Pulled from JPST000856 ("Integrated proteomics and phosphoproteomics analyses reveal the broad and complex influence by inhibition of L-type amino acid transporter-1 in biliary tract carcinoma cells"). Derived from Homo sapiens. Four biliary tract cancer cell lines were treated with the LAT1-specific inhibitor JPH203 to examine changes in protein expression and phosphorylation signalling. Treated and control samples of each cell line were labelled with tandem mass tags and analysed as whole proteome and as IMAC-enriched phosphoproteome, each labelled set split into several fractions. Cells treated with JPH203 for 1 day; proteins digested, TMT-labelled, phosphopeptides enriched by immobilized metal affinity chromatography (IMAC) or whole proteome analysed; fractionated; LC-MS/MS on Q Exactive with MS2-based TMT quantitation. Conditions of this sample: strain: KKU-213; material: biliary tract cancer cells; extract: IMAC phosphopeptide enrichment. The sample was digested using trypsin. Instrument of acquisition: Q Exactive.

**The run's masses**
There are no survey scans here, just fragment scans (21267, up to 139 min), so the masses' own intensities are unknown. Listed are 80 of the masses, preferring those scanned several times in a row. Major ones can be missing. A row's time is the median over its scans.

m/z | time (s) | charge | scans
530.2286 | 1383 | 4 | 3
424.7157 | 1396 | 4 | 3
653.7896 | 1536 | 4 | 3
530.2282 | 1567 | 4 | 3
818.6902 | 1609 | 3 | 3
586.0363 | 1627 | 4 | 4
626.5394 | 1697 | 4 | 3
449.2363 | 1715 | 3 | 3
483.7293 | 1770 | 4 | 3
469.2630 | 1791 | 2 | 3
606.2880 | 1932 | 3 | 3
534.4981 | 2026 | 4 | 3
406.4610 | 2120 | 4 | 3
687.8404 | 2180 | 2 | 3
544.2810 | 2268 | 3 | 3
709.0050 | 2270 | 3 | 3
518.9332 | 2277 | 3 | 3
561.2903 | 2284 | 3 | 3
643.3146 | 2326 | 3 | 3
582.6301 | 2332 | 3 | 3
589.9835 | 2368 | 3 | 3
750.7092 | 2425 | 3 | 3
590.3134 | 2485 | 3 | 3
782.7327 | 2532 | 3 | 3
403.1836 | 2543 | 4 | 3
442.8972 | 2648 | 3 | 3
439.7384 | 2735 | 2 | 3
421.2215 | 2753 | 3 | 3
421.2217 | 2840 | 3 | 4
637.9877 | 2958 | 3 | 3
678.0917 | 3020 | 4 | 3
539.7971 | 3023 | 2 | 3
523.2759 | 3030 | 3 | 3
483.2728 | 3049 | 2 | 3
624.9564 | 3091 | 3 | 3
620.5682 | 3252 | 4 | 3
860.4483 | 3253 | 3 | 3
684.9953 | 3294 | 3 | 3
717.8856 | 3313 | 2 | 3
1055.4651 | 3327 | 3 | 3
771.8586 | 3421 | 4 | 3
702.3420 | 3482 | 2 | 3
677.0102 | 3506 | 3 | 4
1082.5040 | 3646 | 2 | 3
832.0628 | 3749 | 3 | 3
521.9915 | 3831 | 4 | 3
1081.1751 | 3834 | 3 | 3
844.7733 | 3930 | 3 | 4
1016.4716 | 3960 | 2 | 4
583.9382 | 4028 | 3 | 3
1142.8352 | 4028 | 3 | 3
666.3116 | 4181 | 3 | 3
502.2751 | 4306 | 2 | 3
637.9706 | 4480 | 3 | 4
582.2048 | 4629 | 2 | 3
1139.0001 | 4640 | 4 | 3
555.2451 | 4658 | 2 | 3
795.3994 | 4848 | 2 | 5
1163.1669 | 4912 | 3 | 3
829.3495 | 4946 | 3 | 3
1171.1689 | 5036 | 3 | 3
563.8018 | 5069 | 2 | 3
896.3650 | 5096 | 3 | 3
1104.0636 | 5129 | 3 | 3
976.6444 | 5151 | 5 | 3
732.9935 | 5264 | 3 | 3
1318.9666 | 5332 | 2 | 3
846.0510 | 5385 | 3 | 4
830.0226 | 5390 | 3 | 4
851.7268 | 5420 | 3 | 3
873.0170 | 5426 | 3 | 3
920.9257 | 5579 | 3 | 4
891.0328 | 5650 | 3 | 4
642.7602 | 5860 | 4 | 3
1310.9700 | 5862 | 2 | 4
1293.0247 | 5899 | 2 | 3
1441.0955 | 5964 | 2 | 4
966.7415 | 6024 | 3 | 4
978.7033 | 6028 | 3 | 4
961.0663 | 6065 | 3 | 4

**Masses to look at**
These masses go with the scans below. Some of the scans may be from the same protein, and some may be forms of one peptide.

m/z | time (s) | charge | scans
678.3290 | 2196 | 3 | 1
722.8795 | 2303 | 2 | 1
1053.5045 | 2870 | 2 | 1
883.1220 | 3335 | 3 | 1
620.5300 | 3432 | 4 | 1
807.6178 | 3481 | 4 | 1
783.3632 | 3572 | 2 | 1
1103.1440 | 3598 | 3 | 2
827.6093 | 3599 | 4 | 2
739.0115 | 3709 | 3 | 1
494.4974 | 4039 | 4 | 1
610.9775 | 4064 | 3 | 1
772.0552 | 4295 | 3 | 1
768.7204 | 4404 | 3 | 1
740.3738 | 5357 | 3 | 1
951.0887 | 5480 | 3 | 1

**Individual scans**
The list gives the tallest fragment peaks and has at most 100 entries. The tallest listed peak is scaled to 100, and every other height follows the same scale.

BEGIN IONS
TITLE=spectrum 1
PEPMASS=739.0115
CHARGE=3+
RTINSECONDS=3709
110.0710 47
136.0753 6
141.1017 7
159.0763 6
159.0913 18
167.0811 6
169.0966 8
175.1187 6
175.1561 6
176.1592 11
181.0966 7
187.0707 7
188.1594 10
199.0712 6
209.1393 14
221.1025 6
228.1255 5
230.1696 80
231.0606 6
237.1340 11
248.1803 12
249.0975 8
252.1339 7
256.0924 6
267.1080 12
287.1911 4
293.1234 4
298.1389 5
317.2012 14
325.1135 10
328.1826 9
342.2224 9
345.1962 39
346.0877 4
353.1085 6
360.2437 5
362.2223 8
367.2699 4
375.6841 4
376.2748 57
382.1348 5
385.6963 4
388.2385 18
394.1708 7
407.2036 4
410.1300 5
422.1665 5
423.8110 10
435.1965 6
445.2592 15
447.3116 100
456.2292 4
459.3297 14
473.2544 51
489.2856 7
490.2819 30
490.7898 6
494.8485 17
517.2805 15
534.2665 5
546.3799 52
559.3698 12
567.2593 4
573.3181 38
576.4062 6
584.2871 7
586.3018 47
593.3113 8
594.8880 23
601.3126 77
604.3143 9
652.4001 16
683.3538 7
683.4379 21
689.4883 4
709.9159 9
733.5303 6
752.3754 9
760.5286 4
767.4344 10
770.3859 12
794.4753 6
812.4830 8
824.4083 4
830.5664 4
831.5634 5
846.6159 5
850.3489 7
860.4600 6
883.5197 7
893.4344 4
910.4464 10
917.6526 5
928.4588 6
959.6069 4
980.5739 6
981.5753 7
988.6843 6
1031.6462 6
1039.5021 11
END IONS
Peptide candidates:
1. [TMT6plex]-SAES[Phospho]PSWT[Phospho]PAEHVAK[TMT6plex] (75%)
2. [TMT6plex]-SAESPS[Phospho]WT[Phospho]PAEHVAK[TMT6plex] (20%)
Interpreted peaks, taking the likeliest candidate:
* 447.3116 = y2
* 230.1696 = whole tag
* 376.2748 = y1
* 546.3799 = y3
* 110.0710 = imm(H)
* 586.3018 = b4-H3PO4
* 683.4379 = y4
* 388.2385 = b2
* 159.0913 = imm(W)
* 517.2805 = b3
* 317.2012 = b1
* 770.3859 = b6-H3PO4
* 342.2224 = y4++
* 812.4830 = y5
* 683.3538 = b5-H3PO4
* 850.3489 = b6-H2O
* 489.2856 = a3
* 883.5197 = y6
* 435.1965 = internal PAEH
* 980.5739 = y7
* 490.7898 = y7++
* 794.4753 = y5-H2O
* 298.1389 = internal PAE
* 360.2437 = a2
* 534.2665 = internal PAEHV

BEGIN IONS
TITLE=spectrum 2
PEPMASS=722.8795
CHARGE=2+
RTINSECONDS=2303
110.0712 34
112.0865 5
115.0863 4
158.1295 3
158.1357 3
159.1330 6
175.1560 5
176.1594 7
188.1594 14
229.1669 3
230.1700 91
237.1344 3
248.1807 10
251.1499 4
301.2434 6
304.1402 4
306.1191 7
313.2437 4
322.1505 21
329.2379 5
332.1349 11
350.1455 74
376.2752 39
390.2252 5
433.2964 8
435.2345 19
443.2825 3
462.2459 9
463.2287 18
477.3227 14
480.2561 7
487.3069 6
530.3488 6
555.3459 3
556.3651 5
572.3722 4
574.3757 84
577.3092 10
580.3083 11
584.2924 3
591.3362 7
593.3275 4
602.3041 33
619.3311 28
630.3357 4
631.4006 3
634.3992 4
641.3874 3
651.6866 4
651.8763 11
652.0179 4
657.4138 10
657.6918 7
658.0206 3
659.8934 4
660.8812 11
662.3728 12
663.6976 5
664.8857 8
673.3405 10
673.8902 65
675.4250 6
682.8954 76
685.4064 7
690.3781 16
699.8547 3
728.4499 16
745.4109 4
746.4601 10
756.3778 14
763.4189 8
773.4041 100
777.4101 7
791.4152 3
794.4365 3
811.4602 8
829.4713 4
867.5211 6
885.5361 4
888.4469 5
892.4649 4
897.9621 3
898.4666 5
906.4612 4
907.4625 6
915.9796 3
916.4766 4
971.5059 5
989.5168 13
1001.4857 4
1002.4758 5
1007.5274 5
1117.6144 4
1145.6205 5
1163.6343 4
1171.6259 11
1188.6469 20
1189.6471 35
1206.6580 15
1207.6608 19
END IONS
Peptide candidates:
1. [TMT6plex]-EAYPT[Phospho]PTK[TMT6plex] (95%)
Interpreted peaks:
* 773.4041 = b5-H3PO4
* 230.1700 = whole tag
* 574.3757 = y3
* 673.8902 = parent-H3PO4++
* 376.2752 = y1
* 690.3781 = b4
* 477.3227 = y2
* 662.3728 = a4
* 657.4138 = y4-H3PO4
* 556.3651 = y3-H2O
* 971.5059 = b7-H3PO4

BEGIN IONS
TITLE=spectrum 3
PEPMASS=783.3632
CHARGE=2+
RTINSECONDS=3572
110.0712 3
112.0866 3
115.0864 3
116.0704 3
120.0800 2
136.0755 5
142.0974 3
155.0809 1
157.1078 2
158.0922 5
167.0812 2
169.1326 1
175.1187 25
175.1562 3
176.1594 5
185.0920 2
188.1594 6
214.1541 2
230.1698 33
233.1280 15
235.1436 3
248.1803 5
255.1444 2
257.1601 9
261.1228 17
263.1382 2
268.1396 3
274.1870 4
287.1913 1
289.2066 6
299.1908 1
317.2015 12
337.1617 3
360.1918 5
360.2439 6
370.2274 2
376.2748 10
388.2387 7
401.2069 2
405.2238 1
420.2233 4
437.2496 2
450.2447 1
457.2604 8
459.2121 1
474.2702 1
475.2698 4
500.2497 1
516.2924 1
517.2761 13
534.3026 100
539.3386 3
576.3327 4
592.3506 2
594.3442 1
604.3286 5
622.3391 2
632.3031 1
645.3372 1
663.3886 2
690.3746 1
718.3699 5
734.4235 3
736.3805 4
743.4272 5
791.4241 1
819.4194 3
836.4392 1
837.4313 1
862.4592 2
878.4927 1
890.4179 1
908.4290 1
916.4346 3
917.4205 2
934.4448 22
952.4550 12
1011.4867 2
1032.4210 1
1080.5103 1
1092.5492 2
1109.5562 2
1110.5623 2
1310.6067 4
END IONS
Peptide candidates:
1. [TMT6plex]-SASFNT[Phospho]DPYVR (55%)
2. [TMT6plex]-SAS[Phospho]FNTDPYVR (40%)
Interpreted peaks, taking the likeliest candidate:
* 534.3026 = y4
* 230.1698 = whole tag
* 175.1187 = y1
* 934.4448 = b7-H3PO4
* 261.1228 = internal PY
* 233.1280 = internal PY-CO
* 517.2761 = y4-NH3
* 317.2015 = b1
* 257.1601 = y2-NH3
* 457.2604 = b3-H2O
* 388.2387 = b2
* 289.2066 = a1
* 360.2439 = a2
* 718.3699 = b5-H2O
* 604.3286 = b4-H2O
* 136.0755 = imm(Y)
* 158.0922 = y1-NH3
* 360.1918 = internal PYV
* 420.2233 = y3-NH3
* 475.2698 = b3
* 736.3805 = b5
* 274.1870 = y2
* 235.1436 = internal YV-CO
* 819.4194 = b6-H3PO4
* 112.0866 = imm(R-NH3)
* 263.1382 = internal YV
* 622.3391 = b4
* 157.1078 = y1-H2O
* 120.0800 = imm(F)
* 437.2496 = y3
* 370.2274 = b2-H2O
* 516.2924 = y4-H2O
* 594.3442 = a4
* 1032.4210 = b7
* 632.3031 = y5-NH3
* 1080.5103 = y9-H3PO4

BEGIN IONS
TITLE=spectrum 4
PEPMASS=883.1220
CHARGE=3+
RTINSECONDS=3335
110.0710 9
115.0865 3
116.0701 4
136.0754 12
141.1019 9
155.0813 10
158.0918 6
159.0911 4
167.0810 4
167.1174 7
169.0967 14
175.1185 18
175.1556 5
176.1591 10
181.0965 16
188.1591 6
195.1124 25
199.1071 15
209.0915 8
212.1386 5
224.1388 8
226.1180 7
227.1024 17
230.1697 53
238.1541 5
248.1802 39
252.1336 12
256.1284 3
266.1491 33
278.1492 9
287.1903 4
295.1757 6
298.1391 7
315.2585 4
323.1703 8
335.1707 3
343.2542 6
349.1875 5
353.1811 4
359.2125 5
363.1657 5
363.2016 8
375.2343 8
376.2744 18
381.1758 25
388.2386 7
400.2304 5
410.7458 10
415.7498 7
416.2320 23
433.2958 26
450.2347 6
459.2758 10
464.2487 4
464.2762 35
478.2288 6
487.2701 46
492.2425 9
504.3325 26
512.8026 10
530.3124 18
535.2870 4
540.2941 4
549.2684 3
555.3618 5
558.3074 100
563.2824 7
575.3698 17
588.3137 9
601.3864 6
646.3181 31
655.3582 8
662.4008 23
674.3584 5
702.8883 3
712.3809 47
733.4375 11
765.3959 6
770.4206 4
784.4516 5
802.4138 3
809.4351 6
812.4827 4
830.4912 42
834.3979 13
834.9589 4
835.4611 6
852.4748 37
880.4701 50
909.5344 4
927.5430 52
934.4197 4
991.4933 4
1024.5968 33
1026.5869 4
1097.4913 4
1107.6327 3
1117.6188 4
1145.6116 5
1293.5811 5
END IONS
Peptide candidates:
1. [TMT6plex]-GEAAPGPAPPAPEAT[Phospho]PPPASAAGK[TMT6plex] (99%)
Interpreted peaks:
* 558.3074 = b4
* 230.1697 = whole tag
* 927.5430 = y8
* 880.4701 = b8
* 712.3809 = b6
* 487.2701 = b3
* 830.4912 = y7
* 852.4748 = a8
* 464.2762 = y8++
* 266.1491 = internal PAP
* 1024.5968 = y9
* 433.2958 = y2
* 504.3325 = y3
* 195.1124 = internal PP
* 662.4008 = y5
* 416.2320 = b2
* 376.2744 = y1
* 530.3124 = a4
* 227.1024 = internal PE
* 575.3698 = y4
* 199.1071 = internal PE-CO
* 169.0967 = internal AP
* 252.1336 = internal PGP
* 733.4375 = y6
* 512.8026 = y9++
* 459.2758 = a3
* 155.0813 = internal PG
* 141.1019 = internal AP-CO
* 492.2425 = internal PPAPE
* 363.2016 = internal PAPP
* 209.0915 = internal PE-H2O
* 323.1703 = internal APGP
* 655.3582 = b5
* 226.1180 = internal APG
* 415.7498 = y7++
* 563.2824 = internal PPAPEA
* 388.2386 = a2
* 298.1391 = internal APE
* 167.1174 = internal PP-CO
* 809.4351 = b7
* 450.2347 = internal PPPAS
* 835.4611 = y16-H3PO4++
* 1145.6116 = b11
* 1117.6188 = a11
* 540.2941 = b4-H2O
* 812.4827 = y7-H2O
* 909.5344 = y8-H2O
* 353.1811 = internal PPAS
* 287.1903 = b1
* 702.8883 = y13-H3PO4++
* 1107.6327 = y10-H3PO4
* 256.1284 = internal PAS

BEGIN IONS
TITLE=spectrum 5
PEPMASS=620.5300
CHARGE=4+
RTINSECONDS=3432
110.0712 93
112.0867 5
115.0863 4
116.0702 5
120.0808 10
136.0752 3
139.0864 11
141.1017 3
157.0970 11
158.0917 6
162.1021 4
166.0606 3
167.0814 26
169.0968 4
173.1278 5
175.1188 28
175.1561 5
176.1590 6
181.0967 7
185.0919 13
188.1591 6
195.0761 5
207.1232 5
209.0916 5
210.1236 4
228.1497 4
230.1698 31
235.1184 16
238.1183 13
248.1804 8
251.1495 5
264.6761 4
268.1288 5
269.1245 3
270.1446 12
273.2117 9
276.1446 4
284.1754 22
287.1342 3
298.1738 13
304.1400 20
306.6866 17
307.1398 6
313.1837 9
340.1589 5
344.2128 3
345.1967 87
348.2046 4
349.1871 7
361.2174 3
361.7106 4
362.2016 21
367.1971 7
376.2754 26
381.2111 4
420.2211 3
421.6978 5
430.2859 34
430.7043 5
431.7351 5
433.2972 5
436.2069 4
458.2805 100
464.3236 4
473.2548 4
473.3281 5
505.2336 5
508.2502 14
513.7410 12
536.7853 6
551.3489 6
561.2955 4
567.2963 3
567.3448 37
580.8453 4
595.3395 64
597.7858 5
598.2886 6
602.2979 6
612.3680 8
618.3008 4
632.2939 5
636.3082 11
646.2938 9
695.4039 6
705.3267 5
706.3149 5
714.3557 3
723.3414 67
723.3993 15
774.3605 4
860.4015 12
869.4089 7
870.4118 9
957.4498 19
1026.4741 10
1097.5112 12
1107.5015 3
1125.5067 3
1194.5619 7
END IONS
Peptide candidates:
1. [TMT6plex]-DLHQPSLS[Phospho]PAS[Phospho]PHSQGFER (85%)
2. [TMT6plex]-DLHQPS[Phospho]LSPAS[Phospho]PHSQGFER (10%)
Interpreted peaks, taking the likeliest candidate:
* 458.2805 = b2
* 110.0712 = imm(H)
* 345.1967 = b1
* 723.3414 = y6
* 595.3395 = b3
* 567.3448 = a3
* 430.2859 = a2
* 230.1698 = whole tag
* 175.1188 = y1
* 167.0814 = internal PS-H2O
* 362.2016 = b4++
* 957.4498 = y8
* 235.1184 = internal PH
* 723.3993 = b4
* 508.2502 = y4
* 298.1738 = b3++
* 185.0919 = internal PS
* 860.4015 = y7
* 513.7410 = y9-H3PO4++
* 1097.5112 = y10-H3PO4
* 636.3082 = y5
* 157.0970 = internal PS-CO
* 1026.4741 = y9-H3PO4
* 120.0808 = imm(F)
* 1194.5619 = y11-H3PO4
* 158.0917 = y1-NH3
* 695.4039 = a4
* 598.2886 = y11-H3PO4++ isotope
* 597.7858 = y11-H3PO4++
* 251.1495 = internal LH
* 430.7043 = y7++
* 112.0867 = imm(R-NH3)
* 705.3267 = y6-H2O
* 207.1232 = internal PH-CO
* 706.3149 = y6-NH3
* 421.6978 = y7-H2O++
* 618.3008 = y5-H2O
* 169.0968 = internal PA
* 141.1017 = internal PA-CO
* 287.1342 = y2-NH3

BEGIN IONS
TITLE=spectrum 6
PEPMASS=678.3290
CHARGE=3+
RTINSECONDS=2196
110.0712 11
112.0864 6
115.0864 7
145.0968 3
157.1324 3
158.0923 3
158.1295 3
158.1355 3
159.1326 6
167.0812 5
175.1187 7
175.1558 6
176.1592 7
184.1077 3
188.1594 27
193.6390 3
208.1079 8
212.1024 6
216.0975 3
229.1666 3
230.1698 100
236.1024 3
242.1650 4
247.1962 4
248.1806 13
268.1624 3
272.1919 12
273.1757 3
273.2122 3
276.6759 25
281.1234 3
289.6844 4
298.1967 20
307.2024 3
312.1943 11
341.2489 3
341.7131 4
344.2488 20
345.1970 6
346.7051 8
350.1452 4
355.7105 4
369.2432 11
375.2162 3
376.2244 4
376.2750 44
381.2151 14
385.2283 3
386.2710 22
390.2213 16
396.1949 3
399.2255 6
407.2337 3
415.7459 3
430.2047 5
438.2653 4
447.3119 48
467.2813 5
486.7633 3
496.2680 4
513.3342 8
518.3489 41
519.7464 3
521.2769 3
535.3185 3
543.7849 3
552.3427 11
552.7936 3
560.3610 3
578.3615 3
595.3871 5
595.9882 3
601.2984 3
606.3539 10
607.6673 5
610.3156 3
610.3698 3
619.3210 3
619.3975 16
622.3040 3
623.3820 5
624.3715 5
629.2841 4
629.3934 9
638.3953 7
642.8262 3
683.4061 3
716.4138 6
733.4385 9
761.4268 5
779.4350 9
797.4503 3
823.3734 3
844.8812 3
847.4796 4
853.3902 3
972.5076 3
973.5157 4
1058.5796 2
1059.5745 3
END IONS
Peptide candidates:
1. [TMT6plex]-RPS[Phospho]ASS[Phospho]PNNNTAAK[TMT6plex] (85%)
Interpreted peaks:
* 230.1698 = whole tag
* 447.3119 = y2
* 376.2750 = y1
* 518.3489 = y3
* 276.6759 = b3-H3PO4++
* 386.2710 = b1
* 619.3975 = y4
* 312.1943 = b4-H3PO4++
* 552.3427 = b3-H3PO4
* 733.4385 = y5
* 716.4138 = y5-NH3
* 112.0864 = imm(R-NH3)
* 623.3820 = b4-H3PO4
* 847.4796 = y6
* 242.1650 = b2++
* 355.7105 = b5-H3PO4++
* 521.2769 = y8-NH3++
* 1059.5745 = y8 isotope
* 193.6390 = b1++
* 1058.5796 = y8

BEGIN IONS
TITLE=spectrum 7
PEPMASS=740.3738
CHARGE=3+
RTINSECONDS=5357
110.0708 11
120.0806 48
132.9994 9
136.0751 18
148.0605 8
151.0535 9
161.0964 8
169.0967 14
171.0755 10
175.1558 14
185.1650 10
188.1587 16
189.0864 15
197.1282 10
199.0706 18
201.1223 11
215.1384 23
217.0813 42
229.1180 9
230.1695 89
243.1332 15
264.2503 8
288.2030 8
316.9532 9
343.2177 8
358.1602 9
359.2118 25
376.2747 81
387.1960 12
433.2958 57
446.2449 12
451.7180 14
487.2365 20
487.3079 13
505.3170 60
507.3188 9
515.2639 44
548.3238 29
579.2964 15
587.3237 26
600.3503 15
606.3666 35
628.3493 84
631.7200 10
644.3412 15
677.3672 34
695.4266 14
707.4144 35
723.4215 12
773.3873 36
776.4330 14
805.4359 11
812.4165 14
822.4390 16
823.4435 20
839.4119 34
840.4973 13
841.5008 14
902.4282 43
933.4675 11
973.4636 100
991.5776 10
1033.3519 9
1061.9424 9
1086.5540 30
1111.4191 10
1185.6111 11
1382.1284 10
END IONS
Peptide candidates:
1. [TMT6plex]-ESS[Phospho]LLVSELEDTTEK[TMT6plex] at M+1 (98%)
Interpreted peaks:
* 230.1695 = whole tag
* 628.3493 = b4-H3PO4
* 376.2747 = y1
* 505.3170 = y2
* 515.2639 = b3-H3PO4
* 707.4144 = y4
* 606.3666 = y3
* 839.4119 = b5
* 359.2118 = b1
* 823.4435 = y5 isotope
* 822.4390 = y5
* 841.5008 = b6-H3PO4 isotope
* 487.3079 = y2-H2O
* 840.4973 = b6-H3PO4
* 446.2449 = b2
* 933.4675 = y6-H2O
* 358.1602 = internal LED

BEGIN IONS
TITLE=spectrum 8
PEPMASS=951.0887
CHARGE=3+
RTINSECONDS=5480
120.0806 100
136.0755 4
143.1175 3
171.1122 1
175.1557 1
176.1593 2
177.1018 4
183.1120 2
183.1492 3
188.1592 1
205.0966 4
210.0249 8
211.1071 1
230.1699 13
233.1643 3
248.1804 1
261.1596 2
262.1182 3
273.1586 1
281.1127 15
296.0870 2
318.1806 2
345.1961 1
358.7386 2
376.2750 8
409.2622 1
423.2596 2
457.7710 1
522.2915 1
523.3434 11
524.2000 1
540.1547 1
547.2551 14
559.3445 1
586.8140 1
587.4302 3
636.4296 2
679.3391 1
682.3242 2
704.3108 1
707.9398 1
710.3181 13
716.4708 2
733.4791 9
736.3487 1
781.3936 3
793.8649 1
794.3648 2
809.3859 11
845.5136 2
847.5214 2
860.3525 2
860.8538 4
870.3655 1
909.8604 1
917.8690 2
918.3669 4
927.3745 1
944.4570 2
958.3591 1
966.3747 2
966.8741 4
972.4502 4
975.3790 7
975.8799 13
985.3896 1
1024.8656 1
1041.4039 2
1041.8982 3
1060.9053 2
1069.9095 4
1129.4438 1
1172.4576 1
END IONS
Peptide candidates:
1. [TMT6plex]-DSDYVYPS[Phospho]LES[Phospho]DEDNPIFK[TMT6plex] (95%)
Interpreted peaks:
* 120.0806 = imm(F)
* 547.2551 = b3
* 710.3181 = b4
* 230.1699 = whole tag
* 523.3434 = y2
* 809.3859 = b5
* 733.4791 = y4
* 376.2750 = y1
* 972.4502 = b6
* 136.0755 = imm(Y)
* 781.3936 = a5
* 233.1643 = internal IF-CO
* 682.3242 = a4
* 944.4570 = a6
* 636.4296 = y3
* 261.1596 = internal IF
* 847.5214 = y5
* 345.1961 = b1

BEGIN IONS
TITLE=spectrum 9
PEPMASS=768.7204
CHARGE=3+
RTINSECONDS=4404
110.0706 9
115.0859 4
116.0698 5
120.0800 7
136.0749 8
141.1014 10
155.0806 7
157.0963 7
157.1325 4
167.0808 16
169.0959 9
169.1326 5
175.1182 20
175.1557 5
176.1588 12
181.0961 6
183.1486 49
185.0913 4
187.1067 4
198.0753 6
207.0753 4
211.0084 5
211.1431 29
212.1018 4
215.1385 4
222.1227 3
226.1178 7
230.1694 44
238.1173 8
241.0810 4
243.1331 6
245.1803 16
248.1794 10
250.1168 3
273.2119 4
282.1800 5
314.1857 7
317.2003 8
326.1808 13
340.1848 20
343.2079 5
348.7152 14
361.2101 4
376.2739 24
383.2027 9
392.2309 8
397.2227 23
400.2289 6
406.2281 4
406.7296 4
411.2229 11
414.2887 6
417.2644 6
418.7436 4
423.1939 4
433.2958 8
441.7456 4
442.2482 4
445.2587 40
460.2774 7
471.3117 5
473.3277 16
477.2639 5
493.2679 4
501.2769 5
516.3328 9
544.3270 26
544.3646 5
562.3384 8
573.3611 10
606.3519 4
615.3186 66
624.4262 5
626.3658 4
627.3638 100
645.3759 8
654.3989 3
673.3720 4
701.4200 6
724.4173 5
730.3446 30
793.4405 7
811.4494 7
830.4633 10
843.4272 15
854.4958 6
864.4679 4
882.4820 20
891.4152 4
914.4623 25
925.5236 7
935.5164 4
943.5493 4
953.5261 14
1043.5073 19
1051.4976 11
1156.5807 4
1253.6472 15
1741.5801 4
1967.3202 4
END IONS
Peptide candidates:
1. [TMT6plex]-SQVT[Phospho]PSAAPLEALDGGTGPAR (85%)
2. [TMT6plex]-SQVTPS[Phospho]AAPLEALDGGTGPAR (15%)
Interpreted peaks, taking the likeliest candidate:
* 627.3638 = b4-H3PO4
* 615.3186 = y7
* 183.1486 = internal PL-CO
* 230.1694 = whole tag
* 445.2587 = b2
* 730.3446 = y8
* 211.1431 = internal PL
* 544.3270 = b3
* 914.4623 = y10
* 340.1848 = internal PLE
* 882.4820 = b7-H3PO4
* 175.1182 = y1
* 1043.5073 = y11
* 167.0808 = internal PS-H2O
* 1253.6472 = y13
* 843.4272 = y9
* 953.5261 = b8-H3PO4
* 326.1808 = y3-NH3
* 1051.4976 = b8
* 411.2229 = internal APLE
* 141.1014 = internal AP-CO
* 383.2027 = y4-NH3
* 516.3328 = a3
* 169.0959 = internal AP
* 317.2003 = b1
* 226.1178 = internal GPA
* 811.4494 = b6-H3PO4
* 155.0806 = internal GP
* 157.0963 = internal PS-CO
* 417.2644 = a2
* 400.2289 = y4
* 243.1331 = internal LE
* 282.1800 = internal APL
* 501.2769 = y5
* 724.4173 = b5-H3PO4
* 343.2079 = y3
* 1156.5807 = y12
* 891.4152 = b6-H2O
* 185.0913 = internal PS
* 215.1385 = internal LE-CO

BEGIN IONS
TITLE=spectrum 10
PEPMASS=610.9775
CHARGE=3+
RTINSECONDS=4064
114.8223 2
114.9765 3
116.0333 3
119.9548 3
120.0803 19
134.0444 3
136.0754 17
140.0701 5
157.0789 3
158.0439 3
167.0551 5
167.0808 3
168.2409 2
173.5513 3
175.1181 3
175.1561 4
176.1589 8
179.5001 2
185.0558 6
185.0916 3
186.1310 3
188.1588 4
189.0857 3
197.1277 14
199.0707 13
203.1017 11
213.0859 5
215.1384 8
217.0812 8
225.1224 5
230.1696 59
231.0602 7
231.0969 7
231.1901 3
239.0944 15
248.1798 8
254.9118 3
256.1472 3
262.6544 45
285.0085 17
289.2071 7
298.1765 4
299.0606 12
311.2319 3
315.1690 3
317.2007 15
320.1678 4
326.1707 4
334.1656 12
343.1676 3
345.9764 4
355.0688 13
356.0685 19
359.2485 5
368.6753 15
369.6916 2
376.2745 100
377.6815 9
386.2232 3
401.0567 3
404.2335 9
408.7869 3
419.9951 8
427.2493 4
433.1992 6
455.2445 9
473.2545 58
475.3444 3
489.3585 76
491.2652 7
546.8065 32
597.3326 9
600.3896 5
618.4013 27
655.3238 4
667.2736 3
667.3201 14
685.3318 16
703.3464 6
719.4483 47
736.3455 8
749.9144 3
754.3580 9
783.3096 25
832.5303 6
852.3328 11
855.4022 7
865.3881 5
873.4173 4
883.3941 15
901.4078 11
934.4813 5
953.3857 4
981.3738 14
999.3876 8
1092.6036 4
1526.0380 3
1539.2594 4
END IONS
Peptide candidates:
1. [TMT6plex]-SSS[Phospho]PDSEITELK[TMT6plex] (98%)
Interpreted peaks:
* 376.2745 = y1
* 489.3585 = y2
* 230.1696 = whole tag
* 473.2545 = b3-H3PO4
* 719.4483 = y4
* 618.4013 = y3
* 783.3096 = b5
* 685.3318 = b5-H3PO4
* 317.2007 = b1
* 981.3738 = b7-H2O
* 197.1277 = internal IT-H2O
* 199.0707 = internal SE-H2O
* 901.4078 = b7-H3PO4
* 203.1017 = internal TE-CO
* 852.3328 = b6-H2O
* 404.2335 = b2
* 217.0812 = internal SE
* 999.3876 = b7
* 215.1384 = internal IT
* 289.2071 = a1
* 231.0969 = internal TE
* 832.5303 = y5
* 600.3896 = y3-H2O
* 213.0859 = internal PD
* 359.2485 = y1-NH3
* 189.0857 = internal SE-CO
* 386.2232 = b2-H2O
* 185.0916 = internal PD-CO

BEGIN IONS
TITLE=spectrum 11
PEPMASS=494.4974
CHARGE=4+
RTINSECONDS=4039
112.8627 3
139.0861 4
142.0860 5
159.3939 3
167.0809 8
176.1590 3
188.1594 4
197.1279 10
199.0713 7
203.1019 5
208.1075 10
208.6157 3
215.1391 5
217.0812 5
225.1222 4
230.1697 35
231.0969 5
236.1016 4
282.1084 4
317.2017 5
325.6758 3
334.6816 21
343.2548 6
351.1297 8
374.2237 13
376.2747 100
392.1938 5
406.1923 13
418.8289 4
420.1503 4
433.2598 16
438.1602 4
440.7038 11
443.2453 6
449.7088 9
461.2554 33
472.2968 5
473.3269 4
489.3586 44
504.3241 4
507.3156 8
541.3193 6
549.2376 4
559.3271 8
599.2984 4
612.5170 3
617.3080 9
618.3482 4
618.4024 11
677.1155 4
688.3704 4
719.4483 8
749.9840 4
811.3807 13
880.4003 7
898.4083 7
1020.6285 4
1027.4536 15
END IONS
Relative to scan 10, the neutral mass is about 144.05 Da heavier. Shared peaks include that scan's b1, y1, y2, y3 and y4.
Peptide candidates:
1. [TMT6plex]-SGSSS[Phospho]PDSEITELK[TMT6plex] (75%)
2. [TMT6plex]-SGSS[Phospho]SPDSEITELK[TMT6plex] (15%)
3. [TMT6plex]-SGSSSPDS[Phospho]EITELK[TMT6plex] (5%)
Interpreted peaks, taking the likeliest candidate:
* 376.2747 = y1
* 489.3586 = y2
* 230.1697 = whole tag
* 461.2554 = b3
* 433.2598 = a3
* 374.2237 = b2
* 618.4024 = y3
* 197.1279 = internal IT-H2O
* 617.3080 = b5-H3PO4
* 719.4483 = y4
* 199.0713 = internal SE-H2O
* 443.2453 = b3-H2O
* 317.2017 = b1
* 215.1391 = internal IT
* 217.0812 = internal SE
* 231.0969 = internal TE
* 203.1019 = internal TE-CO

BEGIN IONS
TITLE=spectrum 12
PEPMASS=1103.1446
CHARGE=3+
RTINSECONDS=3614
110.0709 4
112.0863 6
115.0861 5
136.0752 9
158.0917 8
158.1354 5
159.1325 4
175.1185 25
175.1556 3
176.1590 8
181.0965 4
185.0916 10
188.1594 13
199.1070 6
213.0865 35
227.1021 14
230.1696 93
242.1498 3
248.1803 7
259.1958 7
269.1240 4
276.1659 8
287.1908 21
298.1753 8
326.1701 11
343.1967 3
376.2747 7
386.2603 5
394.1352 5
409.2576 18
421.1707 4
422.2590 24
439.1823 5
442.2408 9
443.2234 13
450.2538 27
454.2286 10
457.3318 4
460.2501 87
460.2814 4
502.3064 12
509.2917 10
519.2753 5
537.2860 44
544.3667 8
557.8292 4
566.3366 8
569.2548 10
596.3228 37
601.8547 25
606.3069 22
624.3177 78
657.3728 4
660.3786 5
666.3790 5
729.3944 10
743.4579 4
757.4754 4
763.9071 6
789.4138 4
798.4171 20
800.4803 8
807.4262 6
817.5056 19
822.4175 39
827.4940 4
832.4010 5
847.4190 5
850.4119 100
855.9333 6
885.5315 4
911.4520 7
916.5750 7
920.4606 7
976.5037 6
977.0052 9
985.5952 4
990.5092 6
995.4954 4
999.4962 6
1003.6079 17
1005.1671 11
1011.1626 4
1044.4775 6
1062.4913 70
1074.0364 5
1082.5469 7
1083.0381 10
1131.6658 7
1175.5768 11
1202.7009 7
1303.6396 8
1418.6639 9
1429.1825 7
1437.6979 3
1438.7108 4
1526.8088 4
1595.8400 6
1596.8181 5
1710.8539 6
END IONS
Peptide candidates:
1. [TMT6plex]-GYSSPEPDIQDS[Phospho]S[Phospho]GS[Phospho]EAQSVK[TMT6plex]PSTR (98%)
Interpreted peaks:
* 850.4119 = b6
* 230.1696 = whole tag
* 460.2501 = y4
* 624.3177 = b4
* 1062.4913 = b8
* 537.2860 = b3
* 822.4175 = a6
* 596.3228 = a4
* 213.0865 = internal PD
* 450.2538 = b2
* 175.1185 = y1
* 601.8547 = y9++
* 422.2590 = a2
* 606.3069 = b4-H2O
* 287.1908 = b1
* 817.5056 = y5
* 409.2576 = y5++
* 1003.6079 = y7
* 227.1021 = internal PE
* 443.2234 = y4-NH3
* 502.3064 = y7++
* 326.1701 = internal PDI
* 1175.5768 = b9
* 509.2917 = a3
* 729.3944 = y12-H3PO4++
* 569.2548 = internal PDIQD
* 185.0916 = internal SP
* 454.2286 = internal PDIQ
* 136.0752 = imm(Y)
* 1418.6639 = b11
* 442.2408 = y4-H2O
* 158.0917 = y1-NH3
* 276.1659 = y2
* 800.4803 = y5-NH3
* 544.3667 = internal SVK[TMT6plex]
* 566.3366 = y8++
* 1303.6396 = b10
* 1202.7009 = y9
* 916.5750 = y6
* 1131.6658 = y8
* 259.1958 = a1
* 1044.4775 = b8-H2O
* 112.0863 = imm(R-NH3)
* 199.1070 = internal PE-CO
* 439.1823 = internal PEPD
* 519.2753 = b3-H2O
* 666.3790 = y10++
* 832.4010 = b6-H2O
* 985.5952 = y7-H2O
* 657.3728 = y10-H2O++
* 457.3318 = internal VK[TMT6plex]
* 242.1498 = internal IQ

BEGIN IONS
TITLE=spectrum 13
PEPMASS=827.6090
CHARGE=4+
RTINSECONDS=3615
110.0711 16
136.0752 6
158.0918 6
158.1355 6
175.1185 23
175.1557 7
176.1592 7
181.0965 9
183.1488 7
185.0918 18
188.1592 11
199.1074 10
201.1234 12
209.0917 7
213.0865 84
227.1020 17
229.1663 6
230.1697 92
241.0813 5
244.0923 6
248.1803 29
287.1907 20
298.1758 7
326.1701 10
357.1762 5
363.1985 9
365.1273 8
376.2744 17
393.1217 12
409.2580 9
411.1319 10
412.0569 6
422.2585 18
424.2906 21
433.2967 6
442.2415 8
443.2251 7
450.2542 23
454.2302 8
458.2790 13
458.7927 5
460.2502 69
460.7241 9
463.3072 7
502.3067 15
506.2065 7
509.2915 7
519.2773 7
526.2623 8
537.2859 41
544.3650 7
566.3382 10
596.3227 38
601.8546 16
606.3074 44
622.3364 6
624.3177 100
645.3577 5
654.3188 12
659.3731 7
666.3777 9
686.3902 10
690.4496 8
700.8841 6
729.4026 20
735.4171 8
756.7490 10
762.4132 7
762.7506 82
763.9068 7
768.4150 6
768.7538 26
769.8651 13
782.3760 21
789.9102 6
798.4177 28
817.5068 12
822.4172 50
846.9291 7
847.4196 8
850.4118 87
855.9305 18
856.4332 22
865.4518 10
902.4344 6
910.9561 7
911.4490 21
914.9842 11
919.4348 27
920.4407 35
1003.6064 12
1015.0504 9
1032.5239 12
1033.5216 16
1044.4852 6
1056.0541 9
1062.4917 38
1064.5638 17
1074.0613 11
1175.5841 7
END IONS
The same neutral mass as scan 12, at another charge and at about the same time. The peaks in common include scan 12's y4, y5, y5++, y7, y7++, y8++, y9++ and y10++.
Peptide candidates:
1. [TMT6plex]-GYSSPEPDIQDS[Phospho]S[Phospho]GS[Phospho]EAQSVK[TMT6plex]PSTR (95%)
Interpreted peaks:
* 624.3177 = b4
* 230.1697 = whole tag
* 850.4118 = b6
* 460.2502 = y4
* 822.4172 = a6
* 606.3074 = b4-H2O
* 537.2859 = b3
* 1062.4917 = b8
* 596.3227 = a4
* 175.1185 = y1
* 450.2542 = b2
* 729.4026 = y12-H3PO4++
* 287.1907 = b1
* 422.2585 = a2
* 601.8546 = y9++
* 502.3067 = y7++
* 769.8651 = y12-NH3++
* 1003.6064 = y7
* 817.5068 = y5
* 566.3382 = y8++
* 326.1701 = internal PDI
* 409.2580 = y5++
* 666.3777 = y10++
* 363.1985 = y3
* 454.2302 = internal PDIQ
* 442.2415 = y4-H2O
* 509.2915 = a3
* 443.2251 = y4-NH3
* 544.3650 = internal SVK[TMT6plex]
* 1175.5841 = b9
* 519.2773 = b3-H2O
* 700.8841 = y11-H3PO4++
* 136.0752 = imm(Y)
* 1044.4852 = b8-H2O
* 158.0918 = y1-NH3
* 357.1762 = internal DIQ
* 458.7927 = y6++

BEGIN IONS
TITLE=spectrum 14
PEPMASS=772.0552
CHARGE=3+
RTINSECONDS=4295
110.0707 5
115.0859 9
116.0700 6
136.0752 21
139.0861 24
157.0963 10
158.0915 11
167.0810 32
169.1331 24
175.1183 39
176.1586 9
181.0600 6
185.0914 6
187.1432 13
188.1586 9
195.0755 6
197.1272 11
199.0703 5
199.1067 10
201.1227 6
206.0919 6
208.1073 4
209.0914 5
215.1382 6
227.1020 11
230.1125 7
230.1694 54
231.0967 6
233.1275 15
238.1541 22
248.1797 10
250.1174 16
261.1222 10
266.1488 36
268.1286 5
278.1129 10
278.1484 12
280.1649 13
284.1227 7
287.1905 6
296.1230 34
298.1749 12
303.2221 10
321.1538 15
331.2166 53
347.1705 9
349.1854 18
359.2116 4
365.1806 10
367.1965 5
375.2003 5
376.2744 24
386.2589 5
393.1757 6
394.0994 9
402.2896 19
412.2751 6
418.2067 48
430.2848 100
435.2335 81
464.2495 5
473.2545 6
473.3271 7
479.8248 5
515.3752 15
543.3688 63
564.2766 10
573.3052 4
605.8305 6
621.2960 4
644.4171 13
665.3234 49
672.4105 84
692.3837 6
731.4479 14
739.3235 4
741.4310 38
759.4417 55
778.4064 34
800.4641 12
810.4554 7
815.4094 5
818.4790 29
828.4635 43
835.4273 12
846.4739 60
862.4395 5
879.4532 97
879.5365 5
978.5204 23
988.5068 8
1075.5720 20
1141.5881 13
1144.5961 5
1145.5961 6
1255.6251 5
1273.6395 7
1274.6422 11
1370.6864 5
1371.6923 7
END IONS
Peptide candidates:
1. [TMT6plex]-TVIESSPES[Phospho]PVTITEPYR (98%)
Interpreted peaks:
* 430.2848 = b2
* 879.4532 = y7
* 672.4105 = b4
* 435.2335 = y3
* 543.3688 = b3
* 846.4739 = b6
* 759.4417 = b5
* 230.1694 = whole tag
* 331.2166 = b1
* 665.3234 = y5
* 418.2067 = y3-NH3
* 828.4635 = b6-H2O
* 175.1183 = y1
* 741.4310 = b5-H2O
* 778.4064 = y6
* 167.0810 = internal SP-H2O
* 818.4790 = a6
* 169.1331 = internal PV-CO
* 978.5204 = y8
* 136.0752 = imm(Y)
* 1075.5720 = y9
* 402.2896 = a2
* 321.1538 = y2-NH3
* 233.1275 = internal PY-CO
* 515.3752 = a3
* 731.4479 = a5
* 187.1432 = internal TI-CO
* 280.1649 = internal PVT-H2O
* 644.4171 = a4
* 1141.5881 = b9-H3PO4
* 298.1749 = internal PVT
* 197.1272 = internal PV
* 227.1020 = internal PE
* 158.0915 = y1-NH3
* 1274.6422 = y11-H3PO4 isotope
* 261.1222 = internal PY
* 199.1067 = internal PE-CO
* 564.2766 = y4
* 303.2221 = a1
* 157.0963 = internal SP-CO
* 394.0994 = internal PES[Phospho]
* 1273.6395 = y11-H3PO4
* 1371.6923 = y12-H3PO4 isotope
* 215.1382 = internal TI
* 231.0967 = internal TE
* 185.0914 = internal SP
* 412.2751 = b2-H2O
* 1145.5961 = y10-H3PO4 isotope
* 201.1227 = internal VT
* 209.0914 = internal PE-H2O
* 1370.6864 = y12-H3PO4
* 1144.5961 = y10-H3PO4

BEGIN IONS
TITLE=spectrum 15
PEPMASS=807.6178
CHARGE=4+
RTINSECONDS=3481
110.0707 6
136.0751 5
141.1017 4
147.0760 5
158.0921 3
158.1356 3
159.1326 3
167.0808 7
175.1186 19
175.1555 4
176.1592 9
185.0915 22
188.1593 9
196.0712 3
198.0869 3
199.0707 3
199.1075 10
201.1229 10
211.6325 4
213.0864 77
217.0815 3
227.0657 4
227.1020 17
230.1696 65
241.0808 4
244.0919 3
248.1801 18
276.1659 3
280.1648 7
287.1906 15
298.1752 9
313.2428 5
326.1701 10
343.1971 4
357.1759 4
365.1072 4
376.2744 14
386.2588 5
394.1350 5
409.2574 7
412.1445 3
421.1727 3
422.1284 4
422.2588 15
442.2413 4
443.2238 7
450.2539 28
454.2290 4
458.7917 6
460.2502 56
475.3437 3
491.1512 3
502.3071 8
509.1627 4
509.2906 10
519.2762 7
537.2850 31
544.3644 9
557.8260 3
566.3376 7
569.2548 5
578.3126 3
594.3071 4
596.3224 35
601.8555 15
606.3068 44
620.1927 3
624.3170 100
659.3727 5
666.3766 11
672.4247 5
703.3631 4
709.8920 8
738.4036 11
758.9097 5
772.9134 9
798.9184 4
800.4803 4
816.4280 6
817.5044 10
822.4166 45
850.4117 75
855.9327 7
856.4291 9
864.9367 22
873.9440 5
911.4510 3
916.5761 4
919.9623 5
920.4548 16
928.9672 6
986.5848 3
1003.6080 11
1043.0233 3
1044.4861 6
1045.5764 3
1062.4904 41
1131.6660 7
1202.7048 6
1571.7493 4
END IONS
Against scan 13, this peptide measures about 79.96 Da lighter. The peaks in common include scan 13's y5, y5++, y6++, y7, y7++, y8++, y9++ and y10++.
Peptide candidates:
1. [TMT6plex]-GYSSPEPDIQDS[Phospho]S[Phospho]GSEAQSVK[TMT6plex]PSTR (98%)
Interpreted peaks:
* 624.3170 = b4
* 213.0864 = internal PD
* 850.4117 = b6
* 230.1696 = whole tag
* 460.2502 = y4
* 822.4166 = a6
* 606.3068 = b4-H2O
* 1062.4904 = b8
* 596.3224 = a4
* 537.2850 = b3
* 450.2539 = b2
* 185.0915 = internal SP
* 175.1186 = y1
* 227.1020 = internal PE
* 287.1906 = b1
* 601.8555 = y9++
* 422.2588 = a2
* 666.3766 = y10++
* 738.4036 = y12++
* 1003.6080 = y7
* 199.1075 = internal PE-CO
* 326.1701 = internal PDI
* 509.2906 = a3
* 817.5044 = y5
* 772.9134 = y13-H3PO4++
* 544.3644 = internal SVK[TMT6plex]
* 502.3071 = y7++
* 709.8920 = y11++
* 443.2238 = y4-NH3
* 1131.6660 = y8
* 566.3376 = y8++
* 519.2762 = b3-H2O
* 167.0808 = internal SP-H2O
* 409.2574 = y5++
* 1044.4861 = b8-H2O
* 1202.7048 = y9
* 458.7917 = y6++
* 136.0751 = imm(Y)
* 569.2548 = internal PDIQD
* 672.4247 = internal QSVK[TMT6plex]
* 454.2290 = internal PDIQ
* 800.4803 = y5-NH3
* 703.3631 = b5-H2O
* 357.1759 = internal DIQ
* 916.5761 = y6
* 442.2413 = y4-H2O
* 244.0919 = internal QD
* 276.1659 = y2
* 199.0707 = internal SE-H2O
* 158.0921 = y1-NH3
* 557.8260 = y8-NH3++
* 986.5848 = y7-NH3
* 217.0815 = internal SE

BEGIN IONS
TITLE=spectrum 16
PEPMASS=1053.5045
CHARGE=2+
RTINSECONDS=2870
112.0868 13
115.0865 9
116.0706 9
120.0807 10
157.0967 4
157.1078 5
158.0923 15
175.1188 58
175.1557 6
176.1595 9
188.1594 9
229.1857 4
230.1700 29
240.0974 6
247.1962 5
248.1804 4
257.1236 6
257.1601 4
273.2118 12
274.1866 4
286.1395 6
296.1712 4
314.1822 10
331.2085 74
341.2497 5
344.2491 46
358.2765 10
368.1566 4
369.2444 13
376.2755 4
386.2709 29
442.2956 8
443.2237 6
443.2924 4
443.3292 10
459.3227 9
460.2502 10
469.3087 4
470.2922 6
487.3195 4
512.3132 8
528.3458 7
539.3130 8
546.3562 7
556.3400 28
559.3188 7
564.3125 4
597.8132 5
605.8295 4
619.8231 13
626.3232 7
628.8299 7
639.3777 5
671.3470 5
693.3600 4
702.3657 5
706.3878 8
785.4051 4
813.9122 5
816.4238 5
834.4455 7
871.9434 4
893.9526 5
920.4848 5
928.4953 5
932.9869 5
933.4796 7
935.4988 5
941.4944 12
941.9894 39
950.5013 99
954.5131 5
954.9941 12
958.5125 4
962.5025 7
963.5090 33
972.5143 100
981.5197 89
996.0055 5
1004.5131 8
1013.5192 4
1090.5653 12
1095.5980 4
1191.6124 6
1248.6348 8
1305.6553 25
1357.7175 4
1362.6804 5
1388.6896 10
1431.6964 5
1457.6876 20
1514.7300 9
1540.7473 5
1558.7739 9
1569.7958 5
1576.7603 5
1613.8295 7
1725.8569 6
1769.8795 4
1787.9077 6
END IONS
Peptide candidates:
1. [TMT6plex]-RTS[Phospho]M[Oxidation]GGTQQQFVEGVR (95%)
2. [TMT6plex]-RT[Phospho]SM[Oxidation]GGTQQQFVEGVR (5%)
Interpreted peaks, taking the likeliest candidate:
* 331.2085 = y3
* 175.1188 = y1
* 386.2709 = b1
* 230.1700 = whole tag
* 556.3400 = b3-H3PO4
* 1305.6553 = y12
* 158.0923 = y1-NH3
* 112.0868 = imm(R-NH3)
* 1090.5653 = y9
* 120.0807 = imm(F)
* 1388.6896 = y13-CH4SO
* 358.2765 = a1
* 314.1822 = y3-NH3
* 460.2502 = y4
* 459.3227 = a2
* 706.3878 = y6
* 1248.6348 = y11
* 1004.5131 = parent-H3PO4++
* 559.3188 = y5
* 626.3232 = a3
* 962.5025 = y8
* 834.4455 = y7
* 1191.6124 = y10
* 286.1395 = internal VEG
* 443.2237 = y4-NH3
* 470.2922 = b2-NH3
* 157.1078 = y1-H2O
* 274.1866 = y2
* 469.3087 = b2-H2O
* 257.1601 = y2-NH3
* 487.3195 = b2

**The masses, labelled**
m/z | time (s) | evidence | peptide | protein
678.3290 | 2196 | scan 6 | [TMT6plex]-RPS[Phospho]ASS[Phospho]PNNNTAAK[TMT6plex] | PHF2
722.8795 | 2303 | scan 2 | [TMT6plex]-EAYPT[Phospho]PTK[TMT6plex] | OSBPL8
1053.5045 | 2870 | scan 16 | [TMT6plex]-RTS[Phospho]M[Oxidation]GGTQQQFVEGVR (site uncertain) | CTNNB1
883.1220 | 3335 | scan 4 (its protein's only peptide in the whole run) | [TMT6plex]-GEAAPGPAPPAPEAT[Phospho]PPPASAAGK[TMT6plex] | SLX9 (rests on one peptide)
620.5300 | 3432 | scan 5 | [TMT6plex]-DLHQPSLS[Phospho]PAS[Phospho]PHSQGFER (site uncertain) | OSBPL8
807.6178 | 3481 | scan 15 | [TMT6plex]-GYSSPEPDIQDS[Phospho]S[Phospho]GSEAQSVK[TMT6plex]PSTR | OSBPL8
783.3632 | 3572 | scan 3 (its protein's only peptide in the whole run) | [TMT6plex]-SASFNT[Phospho]DPYVR (site uncertain) | AGO2 (rests on one peptide)
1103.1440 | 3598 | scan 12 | [TMT6plex]-GYSSPEPDIQDS[Phospho]S[Phospho]GS[Phospho]EAQSVK[TMT6plex]PSTR | OSBPL8
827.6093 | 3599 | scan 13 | [TMT6plex]-GYSSPEPDIQDS[Phospho]S[Phospho]GS[Phospho]EAQSVK[TMT6plex]PSTR | OSBPL8
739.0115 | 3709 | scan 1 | [TMT6plex]-SAES[Phospho]PSWT[Phospho]PAEHVAK[TMT6plex] (site uncertain) | ORC1
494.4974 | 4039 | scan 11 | [TMT6plex]-SGSSS[Phospho]PDSEITELK[TMT6plex] (site uncertain) | CTPS1
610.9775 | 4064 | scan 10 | [TMT6plex]-SSS[Phospho]PDSEITELK[TMT6plex] | CTPS1
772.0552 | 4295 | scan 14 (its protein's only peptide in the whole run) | [TMT6plex]-TVIESSPES[Phospho]PVTITEPYR | GEMIN5 (rests on one peptide)
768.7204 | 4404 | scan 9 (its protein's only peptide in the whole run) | [TMT6plex]-SQVT[Phospho]PSAAPLEALDGGTGPAR (site uncertain) | LRP10 (rests on one peptide)
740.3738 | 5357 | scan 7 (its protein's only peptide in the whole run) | [TMT6plex]-ESS[Phospho]LLVSELEDTTEK[TMT6plex] at M+1 | KIF14 (rests on one peptide)
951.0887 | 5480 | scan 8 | [TMT6plex]-DSDYVYPS[Phospho]LES[Phospho]DEDNPIFK[TMT6plex] | PHF2

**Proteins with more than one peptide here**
- Scans 2, 5, 12, 13 and 15: 3 peptides of Oxysterol-binding protein-related protein 8 (OSBPL8, Q9BZF1). These scans cover residues 50-76 and 796-820 of its 889 residues.
- Scans 6 and 8: 2 peptides of Lysine-specific demethylase PHF2 (PHF2, O75151). These scans cover residues 872-890 and 1054-1067 of its 1096 residues.
- Scans 10 and 11: 2 peptides of CTP synthase 1 (CTPS1, P17812). These scans cover residues 571-584 of its 591 residues.